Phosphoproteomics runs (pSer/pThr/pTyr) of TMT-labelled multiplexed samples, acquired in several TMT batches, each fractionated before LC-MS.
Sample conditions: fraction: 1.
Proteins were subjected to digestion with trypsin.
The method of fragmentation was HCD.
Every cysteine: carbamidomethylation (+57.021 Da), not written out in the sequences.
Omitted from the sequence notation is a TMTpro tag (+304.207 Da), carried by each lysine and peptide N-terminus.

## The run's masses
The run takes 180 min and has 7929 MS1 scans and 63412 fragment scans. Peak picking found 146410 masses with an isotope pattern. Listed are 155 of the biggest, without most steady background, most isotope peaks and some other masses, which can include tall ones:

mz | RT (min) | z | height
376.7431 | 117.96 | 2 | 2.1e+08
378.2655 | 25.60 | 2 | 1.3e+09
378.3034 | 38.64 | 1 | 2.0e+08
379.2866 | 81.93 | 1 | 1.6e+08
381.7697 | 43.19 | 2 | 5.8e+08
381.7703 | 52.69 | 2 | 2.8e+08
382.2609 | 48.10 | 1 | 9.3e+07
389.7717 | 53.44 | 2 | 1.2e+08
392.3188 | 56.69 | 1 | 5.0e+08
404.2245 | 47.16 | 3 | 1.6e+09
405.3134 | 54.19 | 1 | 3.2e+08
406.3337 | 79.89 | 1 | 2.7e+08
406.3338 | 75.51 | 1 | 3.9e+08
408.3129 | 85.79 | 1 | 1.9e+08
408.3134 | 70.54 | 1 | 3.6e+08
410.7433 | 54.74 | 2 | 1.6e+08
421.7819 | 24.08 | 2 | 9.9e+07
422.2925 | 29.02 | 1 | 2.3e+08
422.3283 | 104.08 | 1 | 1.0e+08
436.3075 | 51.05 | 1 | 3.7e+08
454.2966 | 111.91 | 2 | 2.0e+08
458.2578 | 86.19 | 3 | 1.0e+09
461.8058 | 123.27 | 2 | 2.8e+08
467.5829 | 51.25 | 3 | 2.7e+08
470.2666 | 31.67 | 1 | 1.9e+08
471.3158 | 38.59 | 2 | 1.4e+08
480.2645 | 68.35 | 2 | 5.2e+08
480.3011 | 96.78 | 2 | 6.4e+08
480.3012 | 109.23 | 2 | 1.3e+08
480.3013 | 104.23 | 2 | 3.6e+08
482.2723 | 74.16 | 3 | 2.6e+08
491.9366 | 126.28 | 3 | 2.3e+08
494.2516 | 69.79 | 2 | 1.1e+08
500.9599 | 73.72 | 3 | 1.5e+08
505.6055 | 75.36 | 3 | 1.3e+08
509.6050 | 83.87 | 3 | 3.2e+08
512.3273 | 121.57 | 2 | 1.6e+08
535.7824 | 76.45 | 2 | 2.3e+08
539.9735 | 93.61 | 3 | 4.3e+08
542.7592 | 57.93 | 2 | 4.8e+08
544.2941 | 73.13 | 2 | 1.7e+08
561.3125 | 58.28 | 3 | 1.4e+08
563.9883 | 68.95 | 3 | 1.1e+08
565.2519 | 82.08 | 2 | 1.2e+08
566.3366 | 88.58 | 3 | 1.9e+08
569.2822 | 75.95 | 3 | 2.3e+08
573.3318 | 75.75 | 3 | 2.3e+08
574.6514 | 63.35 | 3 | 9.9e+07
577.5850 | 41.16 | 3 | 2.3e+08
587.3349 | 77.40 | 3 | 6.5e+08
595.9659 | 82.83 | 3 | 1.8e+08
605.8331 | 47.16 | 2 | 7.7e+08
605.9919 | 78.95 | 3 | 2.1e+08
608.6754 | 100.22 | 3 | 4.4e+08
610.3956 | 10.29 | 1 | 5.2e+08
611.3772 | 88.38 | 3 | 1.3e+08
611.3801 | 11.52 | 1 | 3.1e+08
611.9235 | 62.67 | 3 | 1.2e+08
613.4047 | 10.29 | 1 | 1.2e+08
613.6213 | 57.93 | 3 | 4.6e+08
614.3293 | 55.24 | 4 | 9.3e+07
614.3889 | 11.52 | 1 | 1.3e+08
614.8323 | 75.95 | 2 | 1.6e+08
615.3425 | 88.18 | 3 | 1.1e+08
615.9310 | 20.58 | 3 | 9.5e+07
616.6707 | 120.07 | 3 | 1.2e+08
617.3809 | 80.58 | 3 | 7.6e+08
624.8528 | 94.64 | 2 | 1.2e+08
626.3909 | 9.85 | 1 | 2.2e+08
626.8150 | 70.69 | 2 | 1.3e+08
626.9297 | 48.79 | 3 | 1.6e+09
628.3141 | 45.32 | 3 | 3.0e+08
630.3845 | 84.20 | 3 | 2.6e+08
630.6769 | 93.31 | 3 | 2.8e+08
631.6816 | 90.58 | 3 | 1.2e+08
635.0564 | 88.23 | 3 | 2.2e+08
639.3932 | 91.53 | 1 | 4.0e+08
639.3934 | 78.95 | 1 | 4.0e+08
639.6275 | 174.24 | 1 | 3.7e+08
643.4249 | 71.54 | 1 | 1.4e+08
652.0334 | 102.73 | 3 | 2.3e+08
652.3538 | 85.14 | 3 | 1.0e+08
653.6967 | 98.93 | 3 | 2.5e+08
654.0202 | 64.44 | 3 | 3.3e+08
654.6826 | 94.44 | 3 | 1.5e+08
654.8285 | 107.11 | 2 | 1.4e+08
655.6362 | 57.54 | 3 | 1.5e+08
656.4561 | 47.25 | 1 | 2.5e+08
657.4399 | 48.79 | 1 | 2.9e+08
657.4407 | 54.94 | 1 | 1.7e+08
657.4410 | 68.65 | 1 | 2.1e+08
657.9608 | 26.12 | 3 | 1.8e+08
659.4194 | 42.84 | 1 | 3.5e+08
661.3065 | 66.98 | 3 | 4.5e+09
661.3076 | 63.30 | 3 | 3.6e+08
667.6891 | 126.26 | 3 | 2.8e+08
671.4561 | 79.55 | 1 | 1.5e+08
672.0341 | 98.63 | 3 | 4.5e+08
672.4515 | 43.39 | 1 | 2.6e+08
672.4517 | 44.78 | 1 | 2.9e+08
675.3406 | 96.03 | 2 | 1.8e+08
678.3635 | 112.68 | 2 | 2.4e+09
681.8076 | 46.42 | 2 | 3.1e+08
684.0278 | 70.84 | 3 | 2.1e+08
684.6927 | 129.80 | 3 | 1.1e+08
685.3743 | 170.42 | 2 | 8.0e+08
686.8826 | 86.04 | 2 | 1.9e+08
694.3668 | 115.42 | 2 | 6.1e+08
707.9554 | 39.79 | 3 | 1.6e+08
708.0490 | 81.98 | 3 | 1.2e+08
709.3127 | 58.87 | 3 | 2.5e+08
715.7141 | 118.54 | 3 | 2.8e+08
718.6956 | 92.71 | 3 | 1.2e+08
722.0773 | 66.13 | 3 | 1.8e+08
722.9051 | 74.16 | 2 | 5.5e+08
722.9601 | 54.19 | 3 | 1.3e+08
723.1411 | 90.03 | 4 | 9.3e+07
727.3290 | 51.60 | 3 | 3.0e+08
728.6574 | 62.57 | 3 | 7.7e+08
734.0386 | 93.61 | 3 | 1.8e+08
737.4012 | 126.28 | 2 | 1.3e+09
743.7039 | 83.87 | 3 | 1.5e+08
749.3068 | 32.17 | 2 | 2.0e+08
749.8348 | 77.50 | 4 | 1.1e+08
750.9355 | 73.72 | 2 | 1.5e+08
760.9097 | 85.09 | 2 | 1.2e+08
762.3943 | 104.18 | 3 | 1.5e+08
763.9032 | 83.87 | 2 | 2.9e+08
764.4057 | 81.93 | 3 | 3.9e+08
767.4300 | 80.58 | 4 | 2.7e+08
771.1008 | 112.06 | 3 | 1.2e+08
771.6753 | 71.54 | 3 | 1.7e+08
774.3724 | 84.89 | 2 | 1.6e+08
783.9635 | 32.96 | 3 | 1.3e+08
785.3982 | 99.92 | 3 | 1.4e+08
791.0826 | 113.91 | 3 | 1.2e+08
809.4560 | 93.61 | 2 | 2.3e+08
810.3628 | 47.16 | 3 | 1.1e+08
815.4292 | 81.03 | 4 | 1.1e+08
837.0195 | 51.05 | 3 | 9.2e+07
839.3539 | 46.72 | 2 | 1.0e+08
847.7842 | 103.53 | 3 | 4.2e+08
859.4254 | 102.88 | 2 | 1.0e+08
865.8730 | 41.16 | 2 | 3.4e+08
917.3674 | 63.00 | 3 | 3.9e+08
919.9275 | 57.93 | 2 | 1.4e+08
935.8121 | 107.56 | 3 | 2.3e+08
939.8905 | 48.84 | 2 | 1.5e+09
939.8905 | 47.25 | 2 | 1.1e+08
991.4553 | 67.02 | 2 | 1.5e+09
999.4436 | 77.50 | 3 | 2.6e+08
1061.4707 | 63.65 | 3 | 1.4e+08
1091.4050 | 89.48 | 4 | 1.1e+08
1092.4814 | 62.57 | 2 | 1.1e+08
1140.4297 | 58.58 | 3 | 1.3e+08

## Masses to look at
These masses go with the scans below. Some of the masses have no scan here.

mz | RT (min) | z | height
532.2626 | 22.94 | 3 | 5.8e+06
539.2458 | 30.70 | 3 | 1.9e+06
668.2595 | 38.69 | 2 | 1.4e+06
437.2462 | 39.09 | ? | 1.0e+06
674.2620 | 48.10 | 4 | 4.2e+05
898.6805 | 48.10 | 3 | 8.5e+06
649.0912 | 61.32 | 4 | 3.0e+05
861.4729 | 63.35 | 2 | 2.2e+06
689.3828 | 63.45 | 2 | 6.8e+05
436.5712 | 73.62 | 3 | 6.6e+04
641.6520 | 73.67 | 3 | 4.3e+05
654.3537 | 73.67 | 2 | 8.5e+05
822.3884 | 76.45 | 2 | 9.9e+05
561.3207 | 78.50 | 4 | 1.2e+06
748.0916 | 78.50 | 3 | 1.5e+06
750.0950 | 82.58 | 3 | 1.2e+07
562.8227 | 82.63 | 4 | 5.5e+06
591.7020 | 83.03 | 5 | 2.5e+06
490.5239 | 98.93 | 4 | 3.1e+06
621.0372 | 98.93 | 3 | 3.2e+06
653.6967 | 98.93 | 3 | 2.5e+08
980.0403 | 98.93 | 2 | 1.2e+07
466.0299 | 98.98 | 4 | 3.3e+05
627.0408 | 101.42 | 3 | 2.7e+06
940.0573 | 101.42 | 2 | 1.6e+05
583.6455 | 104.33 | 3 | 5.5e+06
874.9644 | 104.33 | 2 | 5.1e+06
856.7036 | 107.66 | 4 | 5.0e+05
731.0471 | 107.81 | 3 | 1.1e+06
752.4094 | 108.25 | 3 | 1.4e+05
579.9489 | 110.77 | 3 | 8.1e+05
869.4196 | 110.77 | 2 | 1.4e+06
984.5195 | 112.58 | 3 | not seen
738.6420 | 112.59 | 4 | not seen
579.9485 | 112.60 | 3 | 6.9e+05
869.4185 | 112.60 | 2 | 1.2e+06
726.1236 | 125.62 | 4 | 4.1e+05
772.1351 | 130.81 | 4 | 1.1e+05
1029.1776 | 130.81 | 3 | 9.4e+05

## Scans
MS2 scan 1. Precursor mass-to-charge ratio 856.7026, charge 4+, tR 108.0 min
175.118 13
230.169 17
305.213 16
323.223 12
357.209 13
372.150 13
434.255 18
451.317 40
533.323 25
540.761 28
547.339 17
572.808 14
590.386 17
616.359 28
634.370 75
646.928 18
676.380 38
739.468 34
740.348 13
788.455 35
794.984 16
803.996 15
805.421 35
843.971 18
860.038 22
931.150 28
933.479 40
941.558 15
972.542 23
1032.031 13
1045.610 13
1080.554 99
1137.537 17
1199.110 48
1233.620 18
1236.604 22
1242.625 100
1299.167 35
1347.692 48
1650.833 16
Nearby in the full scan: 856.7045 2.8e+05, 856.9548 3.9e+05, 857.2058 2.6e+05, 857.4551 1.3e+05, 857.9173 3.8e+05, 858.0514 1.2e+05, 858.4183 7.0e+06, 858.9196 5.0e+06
Rank 1: ELEEQM(+15.99)GVNEQLQGQLNS(+79.97)LKK - 95%
Annotated peaks: 933.479 (b5) | 451.317 (y1) | 676.380 (b3) | 805.421 (b4) | 788.455 (y8++) | 739.468 (y8-H3PO4++) | 860.038 (y10-H3PO4++) | 1236.604 (b8) | 843.971 (y9-NH3++) | 434.255 (b1) | 646.928 (y6-H3PO4++) | 547.339 (b2) | 1137.537 (b7) | 590.386 (y5-H3PO4++) | 305.213 (cleaved tag) | 372.150 (internal NEQ) | 1045.610 (y13-H3PO4++)

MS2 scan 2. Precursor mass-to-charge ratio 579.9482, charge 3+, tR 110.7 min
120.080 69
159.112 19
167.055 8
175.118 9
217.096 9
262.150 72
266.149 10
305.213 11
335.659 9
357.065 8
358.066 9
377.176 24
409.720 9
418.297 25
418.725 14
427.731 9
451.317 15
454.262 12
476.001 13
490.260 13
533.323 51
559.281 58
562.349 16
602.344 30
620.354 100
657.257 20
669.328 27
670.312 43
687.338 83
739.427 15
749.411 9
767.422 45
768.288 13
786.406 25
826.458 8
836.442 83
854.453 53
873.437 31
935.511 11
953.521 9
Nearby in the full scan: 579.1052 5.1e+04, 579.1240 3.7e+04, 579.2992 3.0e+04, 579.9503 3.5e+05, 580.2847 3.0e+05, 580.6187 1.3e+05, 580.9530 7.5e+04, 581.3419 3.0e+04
Rank 1: IDSFSVQS(+79.97)LDSR - 99%
Annotated peaks: 620.354 (b3) | 836.442 (b5-H2O) | 687.338 (y6-H3PO4) | 262.150 (y2) | 120.080 (imm(F)) | 559.281 (y5-H3PO4) | 854.453 (b5) | 533.323 (b2) | 767.422 (b4) | 873.437 (y8-H3PO4) | 602.344 (b3-H2O) | 786.406 (y7-H3PO4) | 418.297 (b1) | 377.176 (y3) | 657.257 (y5) | 739.427 (a4) | 768.288 (y6-NH3) | 490.260 (y4) | 935.511 (b6-H2O) | 305.213 (cleaved tag) | 953.521 (b6) | 175.118 (y1) | 749.411 (b4-H2O) | 826.458 (a5)

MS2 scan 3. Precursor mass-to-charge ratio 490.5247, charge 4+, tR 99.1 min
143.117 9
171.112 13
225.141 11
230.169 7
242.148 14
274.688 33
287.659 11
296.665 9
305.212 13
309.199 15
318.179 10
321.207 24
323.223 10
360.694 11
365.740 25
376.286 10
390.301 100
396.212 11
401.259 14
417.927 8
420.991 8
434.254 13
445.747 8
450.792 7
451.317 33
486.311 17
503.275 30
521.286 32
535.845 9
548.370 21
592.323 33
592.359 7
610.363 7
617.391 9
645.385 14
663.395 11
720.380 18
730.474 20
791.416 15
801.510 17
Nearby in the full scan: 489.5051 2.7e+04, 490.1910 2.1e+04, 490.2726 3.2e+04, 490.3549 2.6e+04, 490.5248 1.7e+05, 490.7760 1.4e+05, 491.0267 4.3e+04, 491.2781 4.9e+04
Rank 1: ESAQAVAVALS(+79.97)PK - 99%
Annotated peaks: 274.688 (y2++) | 592.323 (b3) | 451.317 (y1) | 521.286 (b2) | 503.275 (b2-H2O) | 365.740 (y4-H3PO4++) | 548.370 (y2) | 730.474 (y4-H3PO4) | 720.380 (b4) | 801.510 (y5-H3PO4) | 486.311 (y7-H3PO4++) | 309.199 (y3-H3PO4++) | 791.416 (b5) | 401.259 (y5-H3PO4++) | 242.148 (internal AVA) | 305.212 (cleaved tag) | 434.254 (b1) | 171.112 (internal AV) | 535.845 (y8-H3PO4++) | 617.391 (y3-H3PO4) | 143.117 (internal AV-CO) | 450.792 (y6-H3PO4++)

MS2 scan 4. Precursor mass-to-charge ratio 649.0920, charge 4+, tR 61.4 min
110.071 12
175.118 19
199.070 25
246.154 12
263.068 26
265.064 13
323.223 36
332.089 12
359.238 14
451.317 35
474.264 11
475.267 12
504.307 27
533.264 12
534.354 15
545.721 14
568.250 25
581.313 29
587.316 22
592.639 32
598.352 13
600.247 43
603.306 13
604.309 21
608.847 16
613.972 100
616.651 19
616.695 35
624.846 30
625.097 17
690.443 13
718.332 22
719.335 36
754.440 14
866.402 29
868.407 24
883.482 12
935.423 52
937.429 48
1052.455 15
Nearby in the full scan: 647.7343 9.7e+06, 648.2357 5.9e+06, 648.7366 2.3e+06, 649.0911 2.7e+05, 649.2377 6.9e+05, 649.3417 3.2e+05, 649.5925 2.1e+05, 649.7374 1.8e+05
Rank 1: NSKS(+79.97)PEEHLEGVM(+15.99)K - 55%; NS(+79.97)KSPEEHLEGVM(+15.99)K - 15%
Annotated peaks under the best match: 613.972 (b10+++) | 451.317 (y1) | 504.307 (b4-H3PO4++) | 534.354 (y2-CH4SO) | 754.440 (y4) | 598.352 (y2) | 690.443 (y4-CH4SO) | 110.071 (imm(H)) | 883.482 (y5) | 533.264 (b8+++)

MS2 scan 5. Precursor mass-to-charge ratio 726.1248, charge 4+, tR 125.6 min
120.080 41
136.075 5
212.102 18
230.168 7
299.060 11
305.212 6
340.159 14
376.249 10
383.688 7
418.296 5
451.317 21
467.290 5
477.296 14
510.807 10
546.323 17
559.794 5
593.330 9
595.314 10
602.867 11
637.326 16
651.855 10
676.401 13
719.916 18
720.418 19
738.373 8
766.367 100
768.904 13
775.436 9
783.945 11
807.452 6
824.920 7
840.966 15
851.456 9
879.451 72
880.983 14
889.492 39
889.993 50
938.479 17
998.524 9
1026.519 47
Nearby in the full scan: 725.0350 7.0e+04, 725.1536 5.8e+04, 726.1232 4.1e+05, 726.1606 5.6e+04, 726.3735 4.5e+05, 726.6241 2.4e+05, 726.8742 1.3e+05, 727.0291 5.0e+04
Rank 1: ATCELFPNQSFLASGS(+79.97)SIRK - 50%; ATCELFPNQSFLASGSS(+79.97)IRK - 40%; ATCELFPNQSFLAS(+79.97)GSSIRK - 5%
Annotated peaks under the best match: 766.367 (b4) | 879.451 (b5) | 889.993 (y14-H3PO4++ iso1) | 1026.519 (b6) | 120.080 (imm(F)) | 889.492 (y14-H3PO4++) | 451.317 (y1) | 720.418 (y11-H3PO4++ iso1) | 719.916 (y11-H3PO4++) | 212.102 (internal PN) | 546.323 (y8-H3PO4++) | 938.479 (y14++) | 637.326 (b3) | 840.966 (y13-H3PO4++) | 340.159 (internal PNQ) | 477.296 (b2) | 676.401 (y10-H3PO4++) | 768.904 (y11++) | 602.867 (y9-H3PO4++) | 783.945 (y12-H3PO4++) | 595.314 (y8++) | 651.855 (y9++) | 510.807 (y7-H3PO4++) | 376.249 (b1) | 998.524 (a6) | 851.456 (a5) | 738.373 (a4) | 305.212 (cleaved tag) | 559.794 (y7++) | 467.290 (y6-H3PO4++)

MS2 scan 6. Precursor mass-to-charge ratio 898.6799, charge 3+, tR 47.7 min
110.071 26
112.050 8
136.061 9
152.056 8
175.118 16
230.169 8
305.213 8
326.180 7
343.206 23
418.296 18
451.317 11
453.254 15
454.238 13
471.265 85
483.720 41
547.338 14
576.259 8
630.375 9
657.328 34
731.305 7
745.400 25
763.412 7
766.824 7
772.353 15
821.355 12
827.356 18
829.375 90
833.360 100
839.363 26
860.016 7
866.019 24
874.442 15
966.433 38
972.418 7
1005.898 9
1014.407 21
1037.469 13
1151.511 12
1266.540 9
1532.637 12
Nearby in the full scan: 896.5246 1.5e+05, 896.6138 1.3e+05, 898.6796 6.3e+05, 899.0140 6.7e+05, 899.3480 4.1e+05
Rank 1: IET(+79.97)DEES(+79.97)CDNAHGDADQPAR - 90%
Annotated peaks: 829.375 (y8) | 471.265 (y4) | 483.720 (y9++) | 966.433 (y9) | 657.328 (y6) | 110.071 (imm(H)) | 745.400 (b4-H3PO4) | 866.019 (prec-H3PO4+++) | 343.206 (y3) | 418.296 (b1) | 175.118 (y1) | 874.442 (b5-H3PO4) | 772.353 (y7) | 453.254 (y4-H2O) | 547.338 (b2) | 454.238 (y4-NH3) | 1037.469 (y10) | 1151.511 (y11) | 1266.540 (y12) | 630.375 (b3-H3PO4) | 305.213 (cleaved tag) | 576.259 (y11++) | 972.418 (b5) | 326.180 (y3-NH3)

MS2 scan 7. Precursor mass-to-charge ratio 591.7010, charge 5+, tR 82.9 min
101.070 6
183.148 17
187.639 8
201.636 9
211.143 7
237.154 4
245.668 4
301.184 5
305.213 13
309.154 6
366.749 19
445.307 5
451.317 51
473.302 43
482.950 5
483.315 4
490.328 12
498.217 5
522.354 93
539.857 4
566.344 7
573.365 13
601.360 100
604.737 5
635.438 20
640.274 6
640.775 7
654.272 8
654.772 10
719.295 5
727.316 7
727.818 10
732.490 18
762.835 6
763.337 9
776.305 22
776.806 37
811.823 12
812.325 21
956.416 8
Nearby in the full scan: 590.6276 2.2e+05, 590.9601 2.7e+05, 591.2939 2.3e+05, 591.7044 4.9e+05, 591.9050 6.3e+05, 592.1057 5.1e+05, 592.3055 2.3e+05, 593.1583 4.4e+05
Rank 1: PAQPPNAGES(+79.97)PHSPGVEDAPIAK - 55%; PAQPPNAGESPHS(+79.97)PGVEDAPIAK - 35%
Annotated peaks under the best match: 601.360 (b3) | 522.354 (y2) | 451.317 (y1) | 473.302 (b2) | 635.438 (y3) | 366.749 (y4++) | 732.490 (y4) | 183.148 (internal PI-CO) | 305.213 (cleaved tag) | 573.365 (a3) | 211.143 (internal PI) | 309.154 (internal PPN) | 101.070 (imm(Q)) | 445.307 (a2) | 498.217 (internal PGVED)

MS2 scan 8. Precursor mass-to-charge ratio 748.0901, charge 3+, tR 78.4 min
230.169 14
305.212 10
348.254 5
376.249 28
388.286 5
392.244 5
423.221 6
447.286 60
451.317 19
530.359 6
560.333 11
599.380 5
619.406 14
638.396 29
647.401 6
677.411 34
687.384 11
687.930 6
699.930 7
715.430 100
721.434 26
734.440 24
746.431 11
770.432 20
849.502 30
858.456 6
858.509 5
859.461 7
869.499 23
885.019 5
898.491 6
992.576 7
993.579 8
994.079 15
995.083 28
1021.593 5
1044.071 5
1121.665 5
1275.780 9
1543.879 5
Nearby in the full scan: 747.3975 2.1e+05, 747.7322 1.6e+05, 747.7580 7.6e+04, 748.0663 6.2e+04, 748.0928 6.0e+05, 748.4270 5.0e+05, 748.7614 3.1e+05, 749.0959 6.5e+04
Rank 1: AAPPEVPKS(+79.97)PEK - 99%
Annotated peaks: 715.430 (prec-H3PO4+++) | 447.286 (b2) | 677.411 (y3) | 849.502 (y10-H3PO4++) | 638.396 (y6-H3PO4++) | 376.249 (b1) | 734.440 (b9-H3PO4++) | 869.499 (b6) | 770.432 (b5) | 451.317 (y1) | 746.431 (y4-H3PO4) | 687.384 (y6++) | 305.212 (cleaved tag) | 1275.780 (y6-H3PO4) | 699.930 (b8++) | 898.491 (y10++) | 687.930 (y7-H3PO4++) | 423.221 (internal PPEV) | 530.359 (internal PK) | 885.019 (y11-H3PO4++) | 348.254 (a1)

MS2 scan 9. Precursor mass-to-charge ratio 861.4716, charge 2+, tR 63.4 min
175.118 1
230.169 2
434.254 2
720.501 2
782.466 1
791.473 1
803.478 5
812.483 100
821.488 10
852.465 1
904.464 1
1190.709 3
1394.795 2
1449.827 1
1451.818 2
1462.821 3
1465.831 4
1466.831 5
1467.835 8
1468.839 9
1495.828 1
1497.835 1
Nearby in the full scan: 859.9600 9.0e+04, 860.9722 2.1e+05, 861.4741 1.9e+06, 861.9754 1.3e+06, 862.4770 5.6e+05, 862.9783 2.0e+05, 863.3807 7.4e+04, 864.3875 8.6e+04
Rank 1: EGGSSLS(+79.97)IKR - 10%; EGGS(+79.97)SLSIKR - 10%; EGGSS(+79.97)LSIKR - 10%
Annotated peaks under the best match: 812.483 (prec-H3PO4++) | 1190.709 (y9-H3PO4) | 434.254 (b1) | 720.501 (y3) | 1449.827 (b9-H3PO4) | 175.118 (y1) | 852.465 (prec-H2O++) | 904.464 (b7-H3PO4)

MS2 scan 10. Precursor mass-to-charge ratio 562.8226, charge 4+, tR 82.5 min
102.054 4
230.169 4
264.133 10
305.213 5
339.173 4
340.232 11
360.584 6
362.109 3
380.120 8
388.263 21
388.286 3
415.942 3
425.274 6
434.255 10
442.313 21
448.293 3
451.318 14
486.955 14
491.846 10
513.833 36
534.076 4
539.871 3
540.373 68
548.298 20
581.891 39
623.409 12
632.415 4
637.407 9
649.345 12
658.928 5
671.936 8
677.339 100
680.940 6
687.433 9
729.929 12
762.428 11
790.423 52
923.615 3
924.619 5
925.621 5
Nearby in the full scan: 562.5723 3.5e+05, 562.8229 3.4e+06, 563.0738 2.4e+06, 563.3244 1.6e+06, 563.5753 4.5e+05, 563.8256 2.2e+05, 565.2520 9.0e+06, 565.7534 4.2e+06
Rank 1: ENELPTT(+79.97)PVKK - 98%
Annotated peaks: 677.339 (b3) | 540.373 (y4++) | 790.423 (b4) | 581.891 (y5-H3PO4++) | 442.313 (y2++) | 548.298 (b2) | 451.318 (y1) | 486.955 (y7+++) | 649.345 (a3) | 729.929 (y7++) | 762.428 (a4) | 491.846 (y3++) | 434.255 (b1) | 380.120 (internal PTT(+79.97)) | 680.940 (y7-H3PO4++) | 360.584 (y4+++) | 305.213 (cleaved tag) | 102.054 (imm(E)) | 632.415 (y6-H3PO4++) | 362.109 (internal PTT(+79.97)-H2O)

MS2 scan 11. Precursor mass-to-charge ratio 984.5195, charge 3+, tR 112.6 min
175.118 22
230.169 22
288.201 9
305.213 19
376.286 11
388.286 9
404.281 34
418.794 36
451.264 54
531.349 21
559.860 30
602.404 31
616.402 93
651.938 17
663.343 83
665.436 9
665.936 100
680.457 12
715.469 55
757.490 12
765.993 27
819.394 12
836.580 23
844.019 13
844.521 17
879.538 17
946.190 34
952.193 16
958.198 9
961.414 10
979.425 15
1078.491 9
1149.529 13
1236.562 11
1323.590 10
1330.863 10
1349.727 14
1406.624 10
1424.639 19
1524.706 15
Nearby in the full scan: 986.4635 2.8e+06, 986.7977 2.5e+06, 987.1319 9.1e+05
Rank 1: VKPQGLVVTSSAVCSS(+79.97)PDYLR - 85%; VKPQGLVVTSSAVCS(+79.97)SPDYLR - 10%
Annotated peaks under the best match: 665.936 (b7++) | 616.402 (b6++) | 663.343 (y5) | 715.469 (b8++) | 451.264 (y3) | 418.794 (b2++) | 404.281 (b1) | 559.860 (b5++) | 765.993 (b9++) | 836.580 (b2) | 175.118 (y1) | 531.349 (b4++) | 1424.639 (y13-H3PO4) | 305.213 (cleaved tag) | 879.538 (b12-H2O++) | 844.521 (b11-H2O++ iso1) | 979.425 (y8-H3PO4) | 844.019 (b11-H2O++) | 1149.529 (y10-H3PO4) | 819.394 (y7-H3PO4) | 376.286 (a1) | 1236.562 (y11-H3PO4) | 1323.590 (y12-H3PO4) | 1330.863 (b7) | 1078.491 (y9-H3PO4) | 288.201 (y2)

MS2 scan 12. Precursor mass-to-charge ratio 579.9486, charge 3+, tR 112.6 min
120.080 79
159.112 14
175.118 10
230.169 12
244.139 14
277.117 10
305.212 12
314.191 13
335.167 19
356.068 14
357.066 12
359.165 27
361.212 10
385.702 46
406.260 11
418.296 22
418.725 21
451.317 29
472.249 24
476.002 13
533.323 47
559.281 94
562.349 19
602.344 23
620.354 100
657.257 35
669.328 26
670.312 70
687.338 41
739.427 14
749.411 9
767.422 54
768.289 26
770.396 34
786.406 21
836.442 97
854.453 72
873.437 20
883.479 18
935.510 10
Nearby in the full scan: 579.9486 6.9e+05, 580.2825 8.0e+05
Same precursor as scan 2, but 2 min later. A modification may sit on another residue here, which would move the fragments between the two sites. Shared peaks include scan 2's b1, b2, b3, b4, b5, y1 and y5.
Rank 1: IDSFSVQSLDS(+79.97)R - 99%
Annotated peaks: 620.354 (b3) | 836.442 (b5-H2O) | 559.281 (y5-H3PO4) | 120.080 (imm(F)) | 854.453 (b5) | 767.422 (b4) | 533.323 (b2) | 687.338 (y6-H3PO4) | 657.257 (y5) | 359.165 (y3-H3PO4) | 768.289 (y6-NH3) | 472.249 (y4-H3PO4) | 602.344 (b3-H2O) | 418.296 (b1) | 786.406 (y7-H3PO4) | 873.437 (y8-H3PO4) | 244.139 (y2-H3PO4) | 739.427 (a4) | 305.212 (cleaved tag) | 935.510 (b6-H2O) | 175.118 (y1) | 749.411 (b4-H2O)

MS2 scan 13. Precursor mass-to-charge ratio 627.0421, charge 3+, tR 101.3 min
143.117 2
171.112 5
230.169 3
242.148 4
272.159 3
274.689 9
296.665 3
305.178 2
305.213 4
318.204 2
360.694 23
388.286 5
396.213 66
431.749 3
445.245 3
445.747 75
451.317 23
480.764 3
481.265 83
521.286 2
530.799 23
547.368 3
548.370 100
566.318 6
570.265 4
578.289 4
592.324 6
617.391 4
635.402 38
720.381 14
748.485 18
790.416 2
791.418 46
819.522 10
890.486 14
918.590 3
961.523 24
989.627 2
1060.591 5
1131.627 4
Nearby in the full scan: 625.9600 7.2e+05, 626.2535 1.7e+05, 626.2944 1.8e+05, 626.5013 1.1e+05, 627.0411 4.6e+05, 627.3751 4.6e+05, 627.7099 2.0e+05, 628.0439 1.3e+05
Relative to scan 3, this peptide measures about 79.97 Da lighter. Recurring here: that scan's b2, b3, b4, b5, y1, y2 and y2++.
Rank 1: ESAQAVAVALSPK - 99%
Annotated peaks: 548.370 (y2) | 791.418 (b5) | 635.402 (y3) | 961.523 (b7) | 451.317 (y1) | 748.485 (y4) | 720.381 (b4) | 890.486 (b6) | 819.522 (y5) | 274.689 (y2++) | 592.324 (b3) | 1060.591 (b8) | 171.112 (internal AV) | 305.213 (cleaved tag) | 1131.627 (b9) | 242.148 (internal AVA) | 617.391 (y3-H2O) | 918.590 (y6) | 272.159 (internal ALS) | 318.204 (y3++) | 143.117 (internal AV-CO) | 989.627 (y7) | 521.286 (b2)

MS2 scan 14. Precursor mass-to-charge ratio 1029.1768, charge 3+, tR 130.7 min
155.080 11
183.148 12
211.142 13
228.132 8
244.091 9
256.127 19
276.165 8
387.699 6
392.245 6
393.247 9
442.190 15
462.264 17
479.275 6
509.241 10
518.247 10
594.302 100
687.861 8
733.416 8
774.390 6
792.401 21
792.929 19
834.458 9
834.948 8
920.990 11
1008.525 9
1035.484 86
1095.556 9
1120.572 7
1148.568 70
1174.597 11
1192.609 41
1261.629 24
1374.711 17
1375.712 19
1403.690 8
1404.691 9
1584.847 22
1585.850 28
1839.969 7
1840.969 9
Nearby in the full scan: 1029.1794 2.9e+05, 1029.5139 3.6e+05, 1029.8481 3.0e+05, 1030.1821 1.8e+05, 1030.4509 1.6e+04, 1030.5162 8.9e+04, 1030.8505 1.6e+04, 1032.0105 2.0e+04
Rank 1: SSDPTQDLPGTPLLS(+79.97)PSSSTSALSVTR - 99%
Annotated peaks: 594.302 (b3) | 1035.484 (b7) | 1148.568 (b8) | 1192.609 (y12) | 1585.850 (y16-H3PO4 iso1) | 1261.629 (y13-H3PO4) | 1584.847 (y16-H3PO4) | 792.401 (b5) | 1375.712 (y14-H3PO4 iso1) | 256.127 (internal PGT) | 792.929 (y16-H3PO4++) | 462.264 (y4) | 1374.711 (y14-H3PO4) | 442.190 (internal DPTQ) | 211.142 (internal LP) | 183.148 (internal LP-CO) | 1174.597 (y12-H2O) | 155.080 (internal PG) | 834.458 (y8) | 1095.556 (y11) | 1008.525 (y10) | 244.091 (internal QD) | 1404.691 (b11 iso1) | 1840.969 (y19-H3PO4 iso1) | 1403.690 (b11) | 733.416 (y7) | 276.165 (y2) | 687.861 (y14-H3PO4++) | 1839.969 (y19-H3PO4) | 1120.572 (a8) | 479.275 (b2) | 392.245 (b1) | 774.390 (b5-H2O)

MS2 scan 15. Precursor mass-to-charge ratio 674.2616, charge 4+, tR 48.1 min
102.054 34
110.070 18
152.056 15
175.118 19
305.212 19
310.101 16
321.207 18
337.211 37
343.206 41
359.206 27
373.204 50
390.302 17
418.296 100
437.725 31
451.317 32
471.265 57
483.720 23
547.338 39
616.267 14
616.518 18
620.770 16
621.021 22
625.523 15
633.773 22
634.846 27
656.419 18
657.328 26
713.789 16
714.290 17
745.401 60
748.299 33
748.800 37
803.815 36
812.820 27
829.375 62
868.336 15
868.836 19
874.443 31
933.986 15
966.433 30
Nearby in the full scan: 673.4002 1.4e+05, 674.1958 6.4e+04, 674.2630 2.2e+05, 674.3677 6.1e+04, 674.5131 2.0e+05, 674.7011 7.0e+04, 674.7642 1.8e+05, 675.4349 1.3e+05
Same neutral mass as scan 6, at another charge and at about the same time. Recurring here: scan 6's b2, y1, y3, y4, y6, y8, y9 and y9++.
Rank 1: IET(+79.97)DEES(+79.97)CDNAHGDADQPAR - 98%
Annotated peaks: 418.296 (b1) | 829.375 (y8) | 745.401 (b4-H3PO4) | 471.265 (y4) | 343.206 (y3) | 547.338 (b2) | 748.800 (y14-H3PO4++ iso1) | 102.054 (imm(E)) | 748.299 (y14-H3PO4++) | 874.443 (b5-H3PO4) | 966.433 (y9) | 812.820 (y15-H3PO4++) | 657.328 (y6) | 483.720 (y9++) | 633.773 (y12++) | 305.212 (cleaved tag) | 175.118 (y1) | 110.070 (imm(H)) | 390.302 (a1) | 714.290 (y13++ iso1) | 713.789 (y13++)

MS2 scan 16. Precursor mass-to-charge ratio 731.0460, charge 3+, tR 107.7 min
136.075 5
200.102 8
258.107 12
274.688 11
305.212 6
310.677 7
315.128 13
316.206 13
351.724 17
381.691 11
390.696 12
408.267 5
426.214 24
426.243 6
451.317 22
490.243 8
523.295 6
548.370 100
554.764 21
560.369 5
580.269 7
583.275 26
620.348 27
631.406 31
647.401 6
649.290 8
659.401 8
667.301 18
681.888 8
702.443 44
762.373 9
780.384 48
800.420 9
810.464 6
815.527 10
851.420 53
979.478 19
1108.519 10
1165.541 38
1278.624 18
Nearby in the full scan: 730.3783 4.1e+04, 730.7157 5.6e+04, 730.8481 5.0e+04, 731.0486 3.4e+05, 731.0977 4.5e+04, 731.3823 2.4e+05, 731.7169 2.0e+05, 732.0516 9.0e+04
Rank 1: CDSLAQEGLLAT(+79.97)PK - 99%
Annotated peaks: 548.370 (y2) | 851.420 (b5) | 780.384 (b4) | 702.443 (y4-H3PO4) | 1165.541 (b8) | 631.406 (y3-H3PO4) | 451.317 (y1) | 979.478 (b6) | 667.301 (b3) | 1278.624 (b9) | 351.724 (y4-H3PO4++) | 315.128 (internal QEG) | 316.206 (y3-H3PO4++) | 258.107 (internal QE) | 274.688 (y2++) | 1108.519 (b7) | 815.527 (y5-H3PO4) | 762.373 (b4-H2O) | 800.420 (y4) | 649.290 (b3-H2O) | 200.102 (internal AQ) | 580.269 (b2) | 305.212 (cleaved tag) | 408.267 (y5-H3PO4++)

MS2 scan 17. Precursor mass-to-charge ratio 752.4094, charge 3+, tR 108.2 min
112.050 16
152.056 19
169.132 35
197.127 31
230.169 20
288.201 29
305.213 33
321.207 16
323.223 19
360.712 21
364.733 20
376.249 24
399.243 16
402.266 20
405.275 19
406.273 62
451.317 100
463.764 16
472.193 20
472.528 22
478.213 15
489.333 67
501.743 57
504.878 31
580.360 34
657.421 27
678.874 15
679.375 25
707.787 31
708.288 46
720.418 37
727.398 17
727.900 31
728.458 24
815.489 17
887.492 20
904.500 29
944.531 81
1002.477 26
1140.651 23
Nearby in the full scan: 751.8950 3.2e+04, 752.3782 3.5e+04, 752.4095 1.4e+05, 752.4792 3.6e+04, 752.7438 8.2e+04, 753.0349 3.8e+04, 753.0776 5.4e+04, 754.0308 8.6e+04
Rank 1: ALPAASEPVIPSS(+79.97)AEK - 90%; ALPAASEPVIPS(+79.97)SAEK - 5%
Annotated peaks under the best match: 451.317 (y1) | 944.531 (b7) | 489.333 (b2) | 501.743 (y6++) | 720.418 (y4-H3PO4) | 169.132 (internal PV-CO) | 580.360 (y2) | 305.213 (cleaved tag) | 197.127 (internal PV) | 904.500 (y6-H3PO4) | 657.421 (b4) | 1002.477 (y6) | 376.249 (b1) | 728.458 (b5) | 1140.651 (b9) | 360.712 (y4-H3PO4++) | 815.489 (b6)

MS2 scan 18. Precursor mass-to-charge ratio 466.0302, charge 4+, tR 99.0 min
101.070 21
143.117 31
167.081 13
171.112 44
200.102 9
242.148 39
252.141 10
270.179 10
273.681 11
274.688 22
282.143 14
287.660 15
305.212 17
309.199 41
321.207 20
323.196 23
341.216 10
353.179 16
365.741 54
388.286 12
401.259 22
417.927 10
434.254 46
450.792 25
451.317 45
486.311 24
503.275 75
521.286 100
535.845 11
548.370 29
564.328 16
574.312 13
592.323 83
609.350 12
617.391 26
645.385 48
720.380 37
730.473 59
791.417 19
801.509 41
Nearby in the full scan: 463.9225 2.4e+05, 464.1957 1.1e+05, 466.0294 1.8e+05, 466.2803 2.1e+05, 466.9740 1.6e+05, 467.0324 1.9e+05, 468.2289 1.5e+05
Relative to scan 13, the neutral mass is about 18.01 Da lighter. Recurring here: that scan's b2, b3, b4, b5, y1, y2 and y2++. Moved by the same mass, divided by the ion's charge: that scan's y3 to 617.391, y3++ to 309.199, y4 to 730.473, y5 to 801.509.
Rank 1: ESAQAVAVALS(-18.01)PK - 90%
Annotated peaks: 521.286 (b2) | 592.323 (b3) | 503.275 (b2-H2O) | 730.473 (y4) | 365.741 (y4++) | 434.254 (b1) | 451.317 (y1) | 171.112 (internal AV) | 309.199 (y3++) | 801.509 (y5) | 242.148 (internal AVA) | 720.380 (b4) | 143.117 (internal AV-CO) | 548.370 (y2) | 617.391 (y3) | 450.792 (y6++) | 486.311 (y7++) | 274.688 (y2++) | 401.259 (y5++) | 101.070 (imm(Q)) | 791.417 (b5) | 305.212 (cleaved tag) | 564.328 (a3) | 167.081 (internal S(-18.01)P) | 574.312 (b3-H2O) | 535.845 (y8++) | 341.216 (internal AVAV) | 270.179 (internal VAV) | 200.102 (internal AQ)

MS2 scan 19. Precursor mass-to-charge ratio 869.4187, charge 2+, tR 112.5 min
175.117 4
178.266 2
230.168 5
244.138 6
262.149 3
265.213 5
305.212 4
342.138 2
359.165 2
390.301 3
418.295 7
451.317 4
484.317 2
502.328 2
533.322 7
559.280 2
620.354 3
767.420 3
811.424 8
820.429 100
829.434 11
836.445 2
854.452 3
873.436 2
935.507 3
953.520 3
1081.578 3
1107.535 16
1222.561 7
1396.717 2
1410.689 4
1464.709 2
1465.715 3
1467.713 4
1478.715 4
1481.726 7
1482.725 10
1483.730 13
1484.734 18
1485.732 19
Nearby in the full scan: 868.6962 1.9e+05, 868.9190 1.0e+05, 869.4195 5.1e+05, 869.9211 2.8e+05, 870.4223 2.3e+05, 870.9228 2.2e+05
The same neutral mass as scan 2, at another charge, but 2 min later. A modification may sit on another residue here, which would move the fragments between the two sites. Recurring here: scan 2's b1, b2, b3, b4, b5, b6 and y1.
Rank 1: IDSFSVQSLDS(+79.97)R - 95%
Annotated peaks: 820.429 (prec-H3PO4++) | 1107.535 (y10-H3PO4) | 533.322 (b2) | 418.295 (b1) | 1222.561 (y11-H3PO4) | 244.138 (y2-H3PO4) | 305.212 (cleaved tag) | 175.117 (y1) | 854.452 (b5) | 953.520 (b6) | 1081.578 (b7) | 767.420 (b4) | 620.354 (b3) | 935.507 (b6-H2O) | 390.301 (a1) | 1396.717 (b10) | 559.280 (y5-H3PO4) | 836.445 (b5-H2O) | 359.165 (y3-H3PO4) | 873.436 (y8-H3PO4)

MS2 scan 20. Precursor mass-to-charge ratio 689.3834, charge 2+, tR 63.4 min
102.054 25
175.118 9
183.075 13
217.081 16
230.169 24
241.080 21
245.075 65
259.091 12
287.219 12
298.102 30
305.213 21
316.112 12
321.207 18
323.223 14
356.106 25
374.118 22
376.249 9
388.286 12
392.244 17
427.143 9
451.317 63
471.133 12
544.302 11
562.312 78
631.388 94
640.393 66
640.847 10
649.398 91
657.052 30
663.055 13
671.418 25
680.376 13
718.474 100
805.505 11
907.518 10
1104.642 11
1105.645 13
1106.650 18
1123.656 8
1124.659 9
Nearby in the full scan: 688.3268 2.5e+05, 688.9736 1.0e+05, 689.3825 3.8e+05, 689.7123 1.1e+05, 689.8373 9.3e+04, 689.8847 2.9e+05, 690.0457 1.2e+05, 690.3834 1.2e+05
Rank 1: SST(+79.97)PGLK - 60%; SS(+79.97)TPGLK - 30%
Annotated peaks under the best match: 718.474 (y4) | 562.312 (b3-H3PO4) | 640.393 (prec-H3PO4++) | 451.317 (y1) | 305.213 (cleaved tag) | 392.244 (b1) | 680.376 (prec-H2O++)

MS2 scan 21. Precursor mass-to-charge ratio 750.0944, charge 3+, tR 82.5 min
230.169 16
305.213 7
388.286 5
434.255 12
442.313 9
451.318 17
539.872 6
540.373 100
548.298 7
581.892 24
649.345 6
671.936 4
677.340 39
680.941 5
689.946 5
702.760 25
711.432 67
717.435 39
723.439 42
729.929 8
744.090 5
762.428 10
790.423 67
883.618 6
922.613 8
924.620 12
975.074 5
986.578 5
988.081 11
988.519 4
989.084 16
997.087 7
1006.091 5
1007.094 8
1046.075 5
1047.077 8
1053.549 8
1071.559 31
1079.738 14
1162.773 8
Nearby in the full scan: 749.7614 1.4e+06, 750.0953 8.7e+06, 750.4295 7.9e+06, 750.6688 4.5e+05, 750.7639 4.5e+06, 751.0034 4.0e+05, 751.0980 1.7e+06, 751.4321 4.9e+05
The same neutral mass as scan 10, in a different charge state and at about the same time. Shared peaks include that scan's b1, b2, b3, b4, y1, y2++, y4++ and y7++.
Rank 1: ENELPTT(+79.97)PVKK - 99%
Annotated peaks: 540.373 (y4++) | 790.423 (b4) | 717.435 (prec-H3PO4+++) | 677.340 (b3) | 1071.559 (b7-H3PO4) | 581.892 (y5-H3PO4++) | 451.318 (y1) | 1079.738 (y4) | 434.255 (b1) | 762.428 (a4) | 442.313 (y2++) | 729.929 (y7++) | 1162.773 (y5-H3PO4) | 305.213 (cleaved tag) | 548.298 (b2) | 883.618 (y2) | 649.345 (a3) | 744.090 (prec-H2O+++) | 680.941 (y7-H3PO4++) | 988.519 (b6)

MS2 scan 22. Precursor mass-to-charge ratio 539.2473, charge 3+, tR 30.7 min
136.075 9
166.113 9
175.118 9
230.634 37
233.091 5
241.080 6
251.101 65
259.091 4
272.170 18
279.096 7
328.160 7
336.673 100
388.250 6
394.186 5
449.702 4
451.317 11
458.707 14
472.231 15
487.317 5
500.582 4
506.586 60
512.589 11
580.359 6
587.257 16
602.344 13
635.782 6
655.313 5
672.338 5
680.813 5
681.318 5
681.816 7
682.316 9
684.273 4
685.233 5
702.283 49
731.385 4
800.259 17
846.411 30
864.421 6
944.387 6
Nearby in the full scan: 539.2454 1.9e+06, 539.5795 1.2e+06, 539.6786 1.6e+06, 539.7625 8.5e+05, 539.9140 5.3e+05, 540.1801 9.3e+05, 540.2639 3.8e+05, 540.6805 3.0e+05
Rank 1: T(+79.97)VDEDPDERR - 95%
Annotated peaks: 336.673 (y5++) | 506.586 (prec-H3PO4+++) | 230.634 (y3++) | 846.411 (b5-H3PO4) | 458.707 (y7++) | 602.344 (b3-H3PO4) | 166.113 (y2++) | 175.118 (y1) | 328.160 (y5-NH3++) | 944.387 (b5) | 487.317 (b2-H3PO4) | 394.186 (y6++) | 672.338 (y5) | 655.313 (y5-NH3) | 449.702 (y7-H2O++) | 731.385 (b4-H3PO4)

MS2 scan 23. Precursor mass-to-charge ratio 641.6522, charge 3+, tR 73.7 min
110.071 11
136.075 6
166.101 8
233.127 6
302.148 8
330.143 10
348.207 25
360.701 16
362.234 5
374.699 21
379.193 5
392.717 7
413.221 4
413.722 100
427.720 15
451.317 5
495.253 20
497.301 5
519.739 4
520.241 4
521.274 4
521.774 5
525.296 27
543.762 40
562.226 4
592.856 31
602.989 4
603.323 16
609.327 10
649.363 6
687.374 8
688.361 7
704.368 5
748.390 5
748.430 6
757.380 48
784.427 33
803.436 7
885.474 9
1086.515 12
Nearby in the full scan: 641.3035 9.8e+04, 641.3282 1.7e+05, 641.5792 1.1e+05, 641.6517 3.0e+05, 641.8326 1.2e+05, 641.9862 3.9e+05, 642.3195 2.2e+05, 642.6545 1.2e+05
Rank 1: S(+79.97)LGCVHTPPSVATGR - 80%
Annotated peaks: 784.427 (y8) | 110.071 (imm(H)) | 885.474 (y9) | 687.374 (y7) | 392.717 (y8++) | 803.436 (b5-H3PO4) | 704.368 (b4-H3PO4) | 521.774 (b7-H3PO4++ iso1) | 520.241 (b6++ iso1) | 521.274 (b7-H3PO4++) | 519.739 (b6++)

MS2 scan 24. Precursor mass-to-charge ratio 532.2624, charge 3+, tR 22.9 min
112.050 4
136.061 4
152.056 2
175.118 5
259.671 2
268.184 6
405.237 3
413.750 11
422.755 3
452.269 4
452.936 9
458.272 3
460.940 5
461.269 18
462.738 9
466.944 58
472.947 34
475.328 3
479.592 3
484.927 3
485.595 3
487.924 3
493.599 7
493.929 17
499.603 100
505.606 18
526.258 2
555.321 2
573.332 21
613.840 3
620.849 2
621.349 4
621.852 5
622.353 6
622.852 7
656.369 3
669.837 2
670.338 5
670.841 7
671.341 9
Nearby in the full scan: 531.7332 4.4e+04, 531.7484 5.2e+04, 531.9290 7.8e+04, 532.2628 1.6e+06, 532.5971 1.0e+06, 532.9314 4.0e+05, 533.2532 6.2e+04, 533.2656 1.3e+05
Rank 1: GRS(+79.97)RT(+79.97)PLTSR - 45%; GRS(+79.97)RTPLTS(+79.97)R - 5%
Annotated peaks under the best match: 499.603 (prec-H3PO4+++) | 573.332 (y5) | 462.738 (b5-H3PO4++) | 175.118 (y1) | 458.272 (y4-H2O) | 656.369 (y6-H3PO4) | 259.671 (b2++) | 555.321 (y5-H2O) | 526.258 (prec-H2O+++)

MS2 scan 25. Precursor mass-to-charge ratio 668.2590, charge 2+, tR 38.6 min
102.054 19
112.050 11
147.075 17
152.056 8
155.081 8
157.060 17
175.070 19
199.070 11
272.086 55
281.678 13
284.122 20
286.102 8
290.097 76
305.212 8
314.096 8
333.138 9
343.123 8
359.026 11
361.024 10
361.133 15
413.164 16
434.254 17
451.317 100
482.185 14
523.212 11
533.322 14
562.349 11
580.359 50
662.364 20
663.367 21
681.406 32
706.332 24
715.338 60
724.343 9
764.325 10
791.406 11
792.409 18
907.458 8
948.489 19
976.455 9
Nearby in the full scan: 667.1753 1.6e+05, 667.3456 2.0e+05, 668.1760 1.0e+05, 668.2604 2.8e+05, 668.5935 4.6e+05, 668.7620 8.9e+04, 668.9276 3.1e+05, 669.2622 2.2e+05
Rank 1: EVEEDS(+79.97)ED - 45%
Annotated peaks: 662.364 (b3) | 102.054 (imm(E)) | 434.254 (b1) | 533.322 (b2) | 791.406 (b4) | 305.212 (cleaved tag)

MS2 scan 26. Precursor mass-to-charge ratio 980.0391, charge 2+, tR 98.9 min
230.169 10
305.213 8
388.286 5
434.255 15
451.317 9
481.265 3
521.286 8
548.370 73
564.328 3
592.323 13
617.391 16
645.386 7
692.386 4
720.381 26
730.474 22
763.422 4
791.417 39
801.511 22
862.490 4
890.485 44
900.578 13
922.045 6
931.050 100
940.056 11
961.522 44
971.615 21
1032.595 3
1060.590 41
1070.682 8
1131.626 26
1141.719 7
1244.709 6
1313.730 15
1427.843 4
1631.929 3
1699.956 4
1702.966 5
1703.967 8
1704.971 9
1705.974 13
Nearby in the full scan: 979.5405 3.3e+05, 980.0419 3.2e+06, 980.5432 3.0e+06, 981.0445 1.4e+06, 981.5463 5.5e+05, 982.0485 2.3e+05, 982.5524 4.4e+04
The same neutral mass as scan 3, in a different charge state and at about the same time. The peaks in common include that scan's b1, b2, b3, b4, b5, y1 and y2.
Rank 1: ESAQAVAVALS(+79.97)PK - 99%
Annotated peaks: 931.050 (prec-H3PO4++) | 548.370 (y2) | 890.485 (b6) | 961.522 (b7) | 1060.590 (b8) | 791.417 (b5) | 720.381 (b4) | 1131.626 (b9) | 730.474 (y4-H3PO4) | 801.511 (y5-H3PO4) | 971.615 (y7-H3PO4) | 617.391 (y3-H3PO4) | 434.255 (b1) | 1313.730 (b11-H3PO4) | 900.578 (y6-H3PO4) | 592.323 (b3) | 451.317 (y1) | 521.286 (b2) | 1070.682 (y8-H3PO4) | 305.213 (cleaved tag) | 1141.719 (y9-H3PO4) | 1244.709 (b10) | 862.490 (a6) | 1427.843 (y12-H3PO4) | 692.386 (a4) | 763.422 (a5) | 1032.595 (a8) | 564.328 (a3)

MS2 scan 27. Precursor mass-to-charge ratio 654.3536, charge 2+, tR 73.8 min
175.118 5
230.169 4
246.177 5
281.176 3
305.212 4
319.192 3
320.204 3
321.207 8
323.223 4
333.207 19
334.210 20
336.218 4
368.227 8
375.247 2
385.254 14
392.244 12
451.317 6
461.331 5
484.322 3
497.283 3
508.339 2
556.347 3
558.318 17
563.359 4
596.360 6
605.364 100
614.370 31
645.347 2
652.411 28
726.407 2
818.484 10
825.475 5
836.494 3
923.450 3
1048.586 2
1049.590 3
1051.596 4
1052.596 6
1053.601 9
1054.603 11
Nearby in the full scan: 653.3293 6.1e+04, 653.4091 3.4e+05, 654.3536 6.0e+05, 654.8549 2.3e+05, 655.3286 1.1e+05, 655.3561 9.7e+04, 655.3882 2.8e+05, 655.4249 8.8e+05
Rank 1: SPS(+79.97)PAVPLR - 95%
Annotated peaks: 605.364 (prec-H3PO4++) | 652.411 (y6) | 558.318 (b3-H3PO4) | 385.254 (y3) | 392.244 (b1) | 818.484 (y8-H3PO4) | 368.227 (y3-NH3) | 175.118 (y1) | 825.475 (b6-H3PO4) | 305.212 (cleaved tag) | 923.450 (b6) | 484.322 (y4) | 645.347 (prec-H2O++) | 726.407 (b5-H3PO4)

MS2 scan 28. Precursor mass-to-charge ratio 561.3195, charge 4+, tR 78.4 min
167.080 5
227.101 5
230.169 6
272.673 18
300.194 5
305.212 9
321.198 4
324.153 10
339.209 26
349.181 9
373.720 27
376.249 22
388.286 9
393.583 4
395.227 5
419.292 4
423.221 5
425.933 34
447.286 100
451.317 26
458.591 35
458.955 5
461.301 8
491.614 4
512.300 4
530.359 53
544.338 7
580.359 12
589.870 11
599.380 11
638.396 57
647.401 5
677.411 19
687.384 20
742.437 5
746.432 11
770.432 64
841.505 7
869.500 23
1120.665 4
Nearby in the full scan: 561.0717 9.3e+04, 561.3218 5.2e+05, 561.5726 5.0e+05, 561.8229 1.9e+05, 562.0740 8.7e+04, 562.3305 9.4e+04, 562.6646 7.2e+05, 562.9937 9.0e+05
The same neutral mass as scan 8, in a different charge state and at about the same time. The peaks in common include that scan's b1, b2, b5, b6, y1, y3 and y6++.
Rank 1: AAPPEVPKS(+79.97)PEK - 99%
Annotated peaks: 447.286 (b2) | 770.432 (b5) | 638.396 (y6-H3PO4++) | 530.359 (internal PK) | 458.591 (y6+++) | 373.720 (y4-H3PO4++) | 339.209 (y3++) | 451.317 (y1) | 869.500 (b6) | 376.249 (b1) | 687.384 (y6++) | 677.411 (y3) | 580.359 (y2) | 746.432 (y4-H3PO4) | 589.870 (y5-H3PO4++) | 324.153 (internal PPE) | 305.212 (cleaved tag) | 841.505 (a6) | 544.338 (b3) | 742.437 (a5) | 423.221 (internal PPEV) | 227.101 (internal PE) | 491.614 (y7+++) | 419.292 (a2)

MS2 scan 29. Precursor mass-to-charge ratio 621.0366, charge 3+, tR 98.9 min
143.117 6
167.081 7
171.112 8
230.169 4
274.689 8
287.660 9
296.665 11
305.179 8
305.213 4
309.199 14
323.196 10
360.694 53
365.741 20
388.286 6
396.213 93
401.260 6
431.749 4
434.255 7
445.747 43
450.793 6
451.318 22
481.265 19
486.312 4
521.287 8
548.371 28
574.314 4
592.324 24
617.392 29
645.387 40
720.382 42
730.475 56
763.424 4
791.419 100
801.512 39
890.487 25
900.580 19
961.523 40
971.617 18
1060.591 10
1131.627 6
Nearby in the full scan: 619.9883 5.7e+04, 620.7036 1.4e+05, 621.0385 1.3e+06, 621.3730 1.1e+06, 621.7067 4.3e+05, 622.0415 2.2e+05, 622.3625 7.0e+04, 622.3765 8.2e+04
The same neutral mass as scan 18, at another charge and at about the same time. Shared peaks include scan 18's y3, y3++, y4, y4++, y5, y5++, y6++ and y7++.
Rank 1: ESAQAVAVALS(-18.01)PK - 90%
Annotated peaks: 791.419 (b5) | 730.475 (y4) | 720.382 (b4) | 961.523 (b7) | 801.512 (y5) | 617.392 (y3) | 548.371 (y2) | 890.487 (b6) | 592.324 (b3) | 451.318 (y1) | 365.741 (y4++) | 900.580 (y6) | 971.617 (y7) | 309.199 (y3++) | 1060.591 (b8) | 521.287 (b2) | 171.112 (internal AV) | 274.689 (y2++) | 167.081 (internal S(-18.01)P) | 434.255 (b1) | 450.793 (y6++) | 401.260 (y5++) | 143.117 (internal AV-CO) | 1131.627 (b9) | 486.312 (y7++) | 305.213 (cleaved tag) | 763.424 (a5) | 574.314 (b3-H2O)

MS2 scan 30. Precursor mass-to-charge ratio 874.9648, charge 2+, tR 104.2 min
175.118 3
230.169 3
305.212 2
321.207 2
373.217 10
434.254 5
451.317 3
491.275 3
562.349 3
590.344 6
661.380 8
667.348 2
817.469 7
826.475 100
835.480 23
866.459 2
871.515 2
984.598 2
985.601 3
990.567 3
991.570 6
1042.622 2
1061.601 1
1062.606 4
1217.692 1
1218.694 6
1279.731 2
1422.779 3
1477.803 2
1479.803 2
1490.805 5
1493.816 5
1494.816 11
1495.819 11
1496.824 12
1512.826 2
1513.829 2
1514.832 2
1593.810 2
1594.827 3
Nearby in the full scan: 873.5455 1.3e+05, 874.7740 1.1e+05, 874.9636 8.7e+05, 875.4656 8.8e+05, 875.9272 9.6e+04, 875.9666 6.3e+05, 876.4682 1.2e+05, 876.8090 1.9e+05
Rank 1: EGVAPLLGPAS(+79.97)PTR - 90%
Annotated peaks: 373.217 (y3) | 661.380 (b4) | 590.344 (b3) | 434.254 (b1) | 175.118 (y1) | 985.601 (b7 iso1) | 491.275 (b2) | 990.567 (y10-H3PO4) | 562.349 (a3) | 984.598 (b7) | 667.348 (y7-H3PO4) | 871.515 (b6) | 305.212 (cleaved tag) | 1217.692 (y13-H3PO4) | 1061.601 (y11-H3PO4)

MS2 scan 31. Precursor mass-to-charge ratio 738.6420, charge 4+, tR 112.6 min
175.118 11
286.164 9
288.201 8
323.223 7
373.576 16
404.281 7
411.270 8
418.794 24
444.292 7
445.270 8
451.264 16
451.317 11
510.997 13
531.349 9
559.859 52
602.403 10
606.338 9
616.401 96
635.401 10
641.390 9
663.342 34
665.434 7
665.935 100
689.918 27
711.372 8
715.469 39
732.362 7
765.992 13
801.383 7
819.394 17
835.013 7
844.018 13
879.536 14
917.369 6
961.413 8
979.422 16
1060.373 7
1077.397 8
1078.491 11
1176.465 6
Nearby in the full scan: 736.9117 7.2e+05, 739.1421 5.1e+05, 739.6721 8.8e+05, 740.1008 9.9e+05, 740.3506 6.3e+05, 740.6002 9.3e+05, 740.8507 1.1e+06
Same neutral mass as scan 11, at another charge and at about the same time. The peaks in common include scan 11's b6++, b7++, b8++, b9++, y1, y2, y3 and y5.
Rank 1: VKPQGLVVTSSAVCSS(+79.97)PDYLR - 95%
Annotated peaks: 665.935 (b7++) | 616.401 (b6++) | 559.859 (b5++) | 715.469 (b8++) | 663.342 (y5) | 418.794 (b2++) | 819.394 (y7-H3PO4) | 979.422 (y8-H3PO4) | 451.264 (y3) | 879.536 (b12-H2O++) | 844.018 (b11-H2O++) | 765.992 (b9++) | 1078.491 (y9-H3PO4) | 175.118 (y1) | 531.349 (b4++) | 1077.397 (y8) | 288.201 (y2) | 1060.373 (y8-NH3) | 732.362 (y6-H3PO4) | 404.281 (b1) | 1176.465 (y9) | 917.369 (y7)

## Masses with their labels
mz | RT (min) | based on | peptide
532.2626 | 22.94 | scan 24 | GRS(+79.97)RT(+79.97)PLTSR (only a guess)
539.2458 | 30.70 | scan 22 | T(+79.97)VDEDPDERR
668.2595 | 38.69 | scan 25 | EVEEDS(+79.97)ED (only a guess)
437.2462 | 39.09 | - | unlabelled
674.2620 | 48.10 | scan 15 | IET(+79.97)DEES(+79.97)CDNAHGDADQPAR
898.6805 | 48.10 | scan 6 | IET(+79.97)DEES(+79.97)CDNAHGDADQPAR
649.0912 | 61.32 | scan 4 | NSKS(+79.97)PEEHLEGVM(+15.99)K (uncertain)
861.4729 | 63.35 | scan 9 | EGGSSLS(+79.97)IKR (only a guess)
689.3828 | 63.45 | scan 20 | SST(+79.97)PGLK (site uncertain)
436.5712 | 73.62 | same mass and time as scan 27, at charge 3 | SPS(+79.97)PAVPLR
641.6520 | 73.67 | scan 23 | S(+79.97)LGCVHTPPSVATGR (uncertain)
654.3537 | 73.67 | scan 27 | SPS(+79.97)PAVPLR
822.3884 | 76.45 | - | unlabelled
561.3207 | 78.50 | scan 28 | AAPPEVPKS(+79.97)PEK
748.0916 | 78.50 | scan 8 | AAPPEVPKS(+79.97)PEK
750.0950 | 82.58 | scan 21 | ENELPTT(+79.97)PVKK
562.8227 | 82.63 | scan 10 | ENELPTT(+79.97)PVKK
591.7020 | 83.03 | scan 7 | PAQPPNAGES(+79.97)PHSPGVEDAPIAK (site uncertain)
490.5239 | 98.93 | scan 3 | ESAQAVAVALS(+79.97)PK
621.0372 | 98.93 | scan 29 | ESAQAVAVALS(-18.01)PK
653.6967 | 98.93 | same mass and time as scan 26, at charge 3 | ESAQAVAVALS(+79.97)PK
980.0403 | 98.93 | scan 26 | ESAQAVAVALS(+79.97)PK
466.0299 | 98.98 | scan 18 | ESAQAVAVALS(-18.01)PK
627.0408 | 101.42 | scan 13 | ESAQAVAVALSPK
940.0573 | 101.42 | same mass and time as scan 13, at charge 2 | ESAQAVAVALSPK
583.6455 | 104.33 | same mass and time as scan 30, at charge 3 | EGVAPLLGPAS(+79.97)PTR
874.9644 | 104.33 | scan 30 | EGVAPLLGPAS(+79.97)PTR
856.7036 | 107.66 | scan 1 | ELEEQM(+15.99)GVNEQLQGQLNS(+79.97)LKK
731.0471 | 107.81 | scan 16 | CDSLAQEGLLAT(+79.97)PK
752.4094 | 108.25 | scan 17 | ALPAASEPVIPSS(+79.97)AEK (site uncertain)
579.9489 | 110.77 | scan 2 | IDSFSVQS(+79.97)LDSR
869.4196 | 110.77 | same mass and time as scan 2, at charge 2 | IDSFSVQS(+79.97)LDSR
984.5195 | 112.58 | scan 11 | VKPQGLVVTSSAVCSS(+79.97)PDYLR (site uncertain)
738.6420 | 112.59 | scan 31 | VKPQGLVVTSSAVCSS(+79.97)PDYLR
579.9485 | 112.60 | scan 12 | IDSFSVQSLDS(+79.97)R
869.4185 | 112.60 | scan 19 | IDSFSVQSLDS(+79.97)R
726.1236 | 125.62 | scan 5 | ATCELFPNQSFLASGS(+79.97)SIRK (site uncertain)
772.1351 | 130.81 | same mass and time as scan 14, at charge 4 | SSDPTQDLPGTPLLS(+79.97)PSSSTSALSVTR
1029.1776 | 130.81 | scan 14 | SSDPTQDLPGTPLLS(+79.97)PSSSTSALSVTR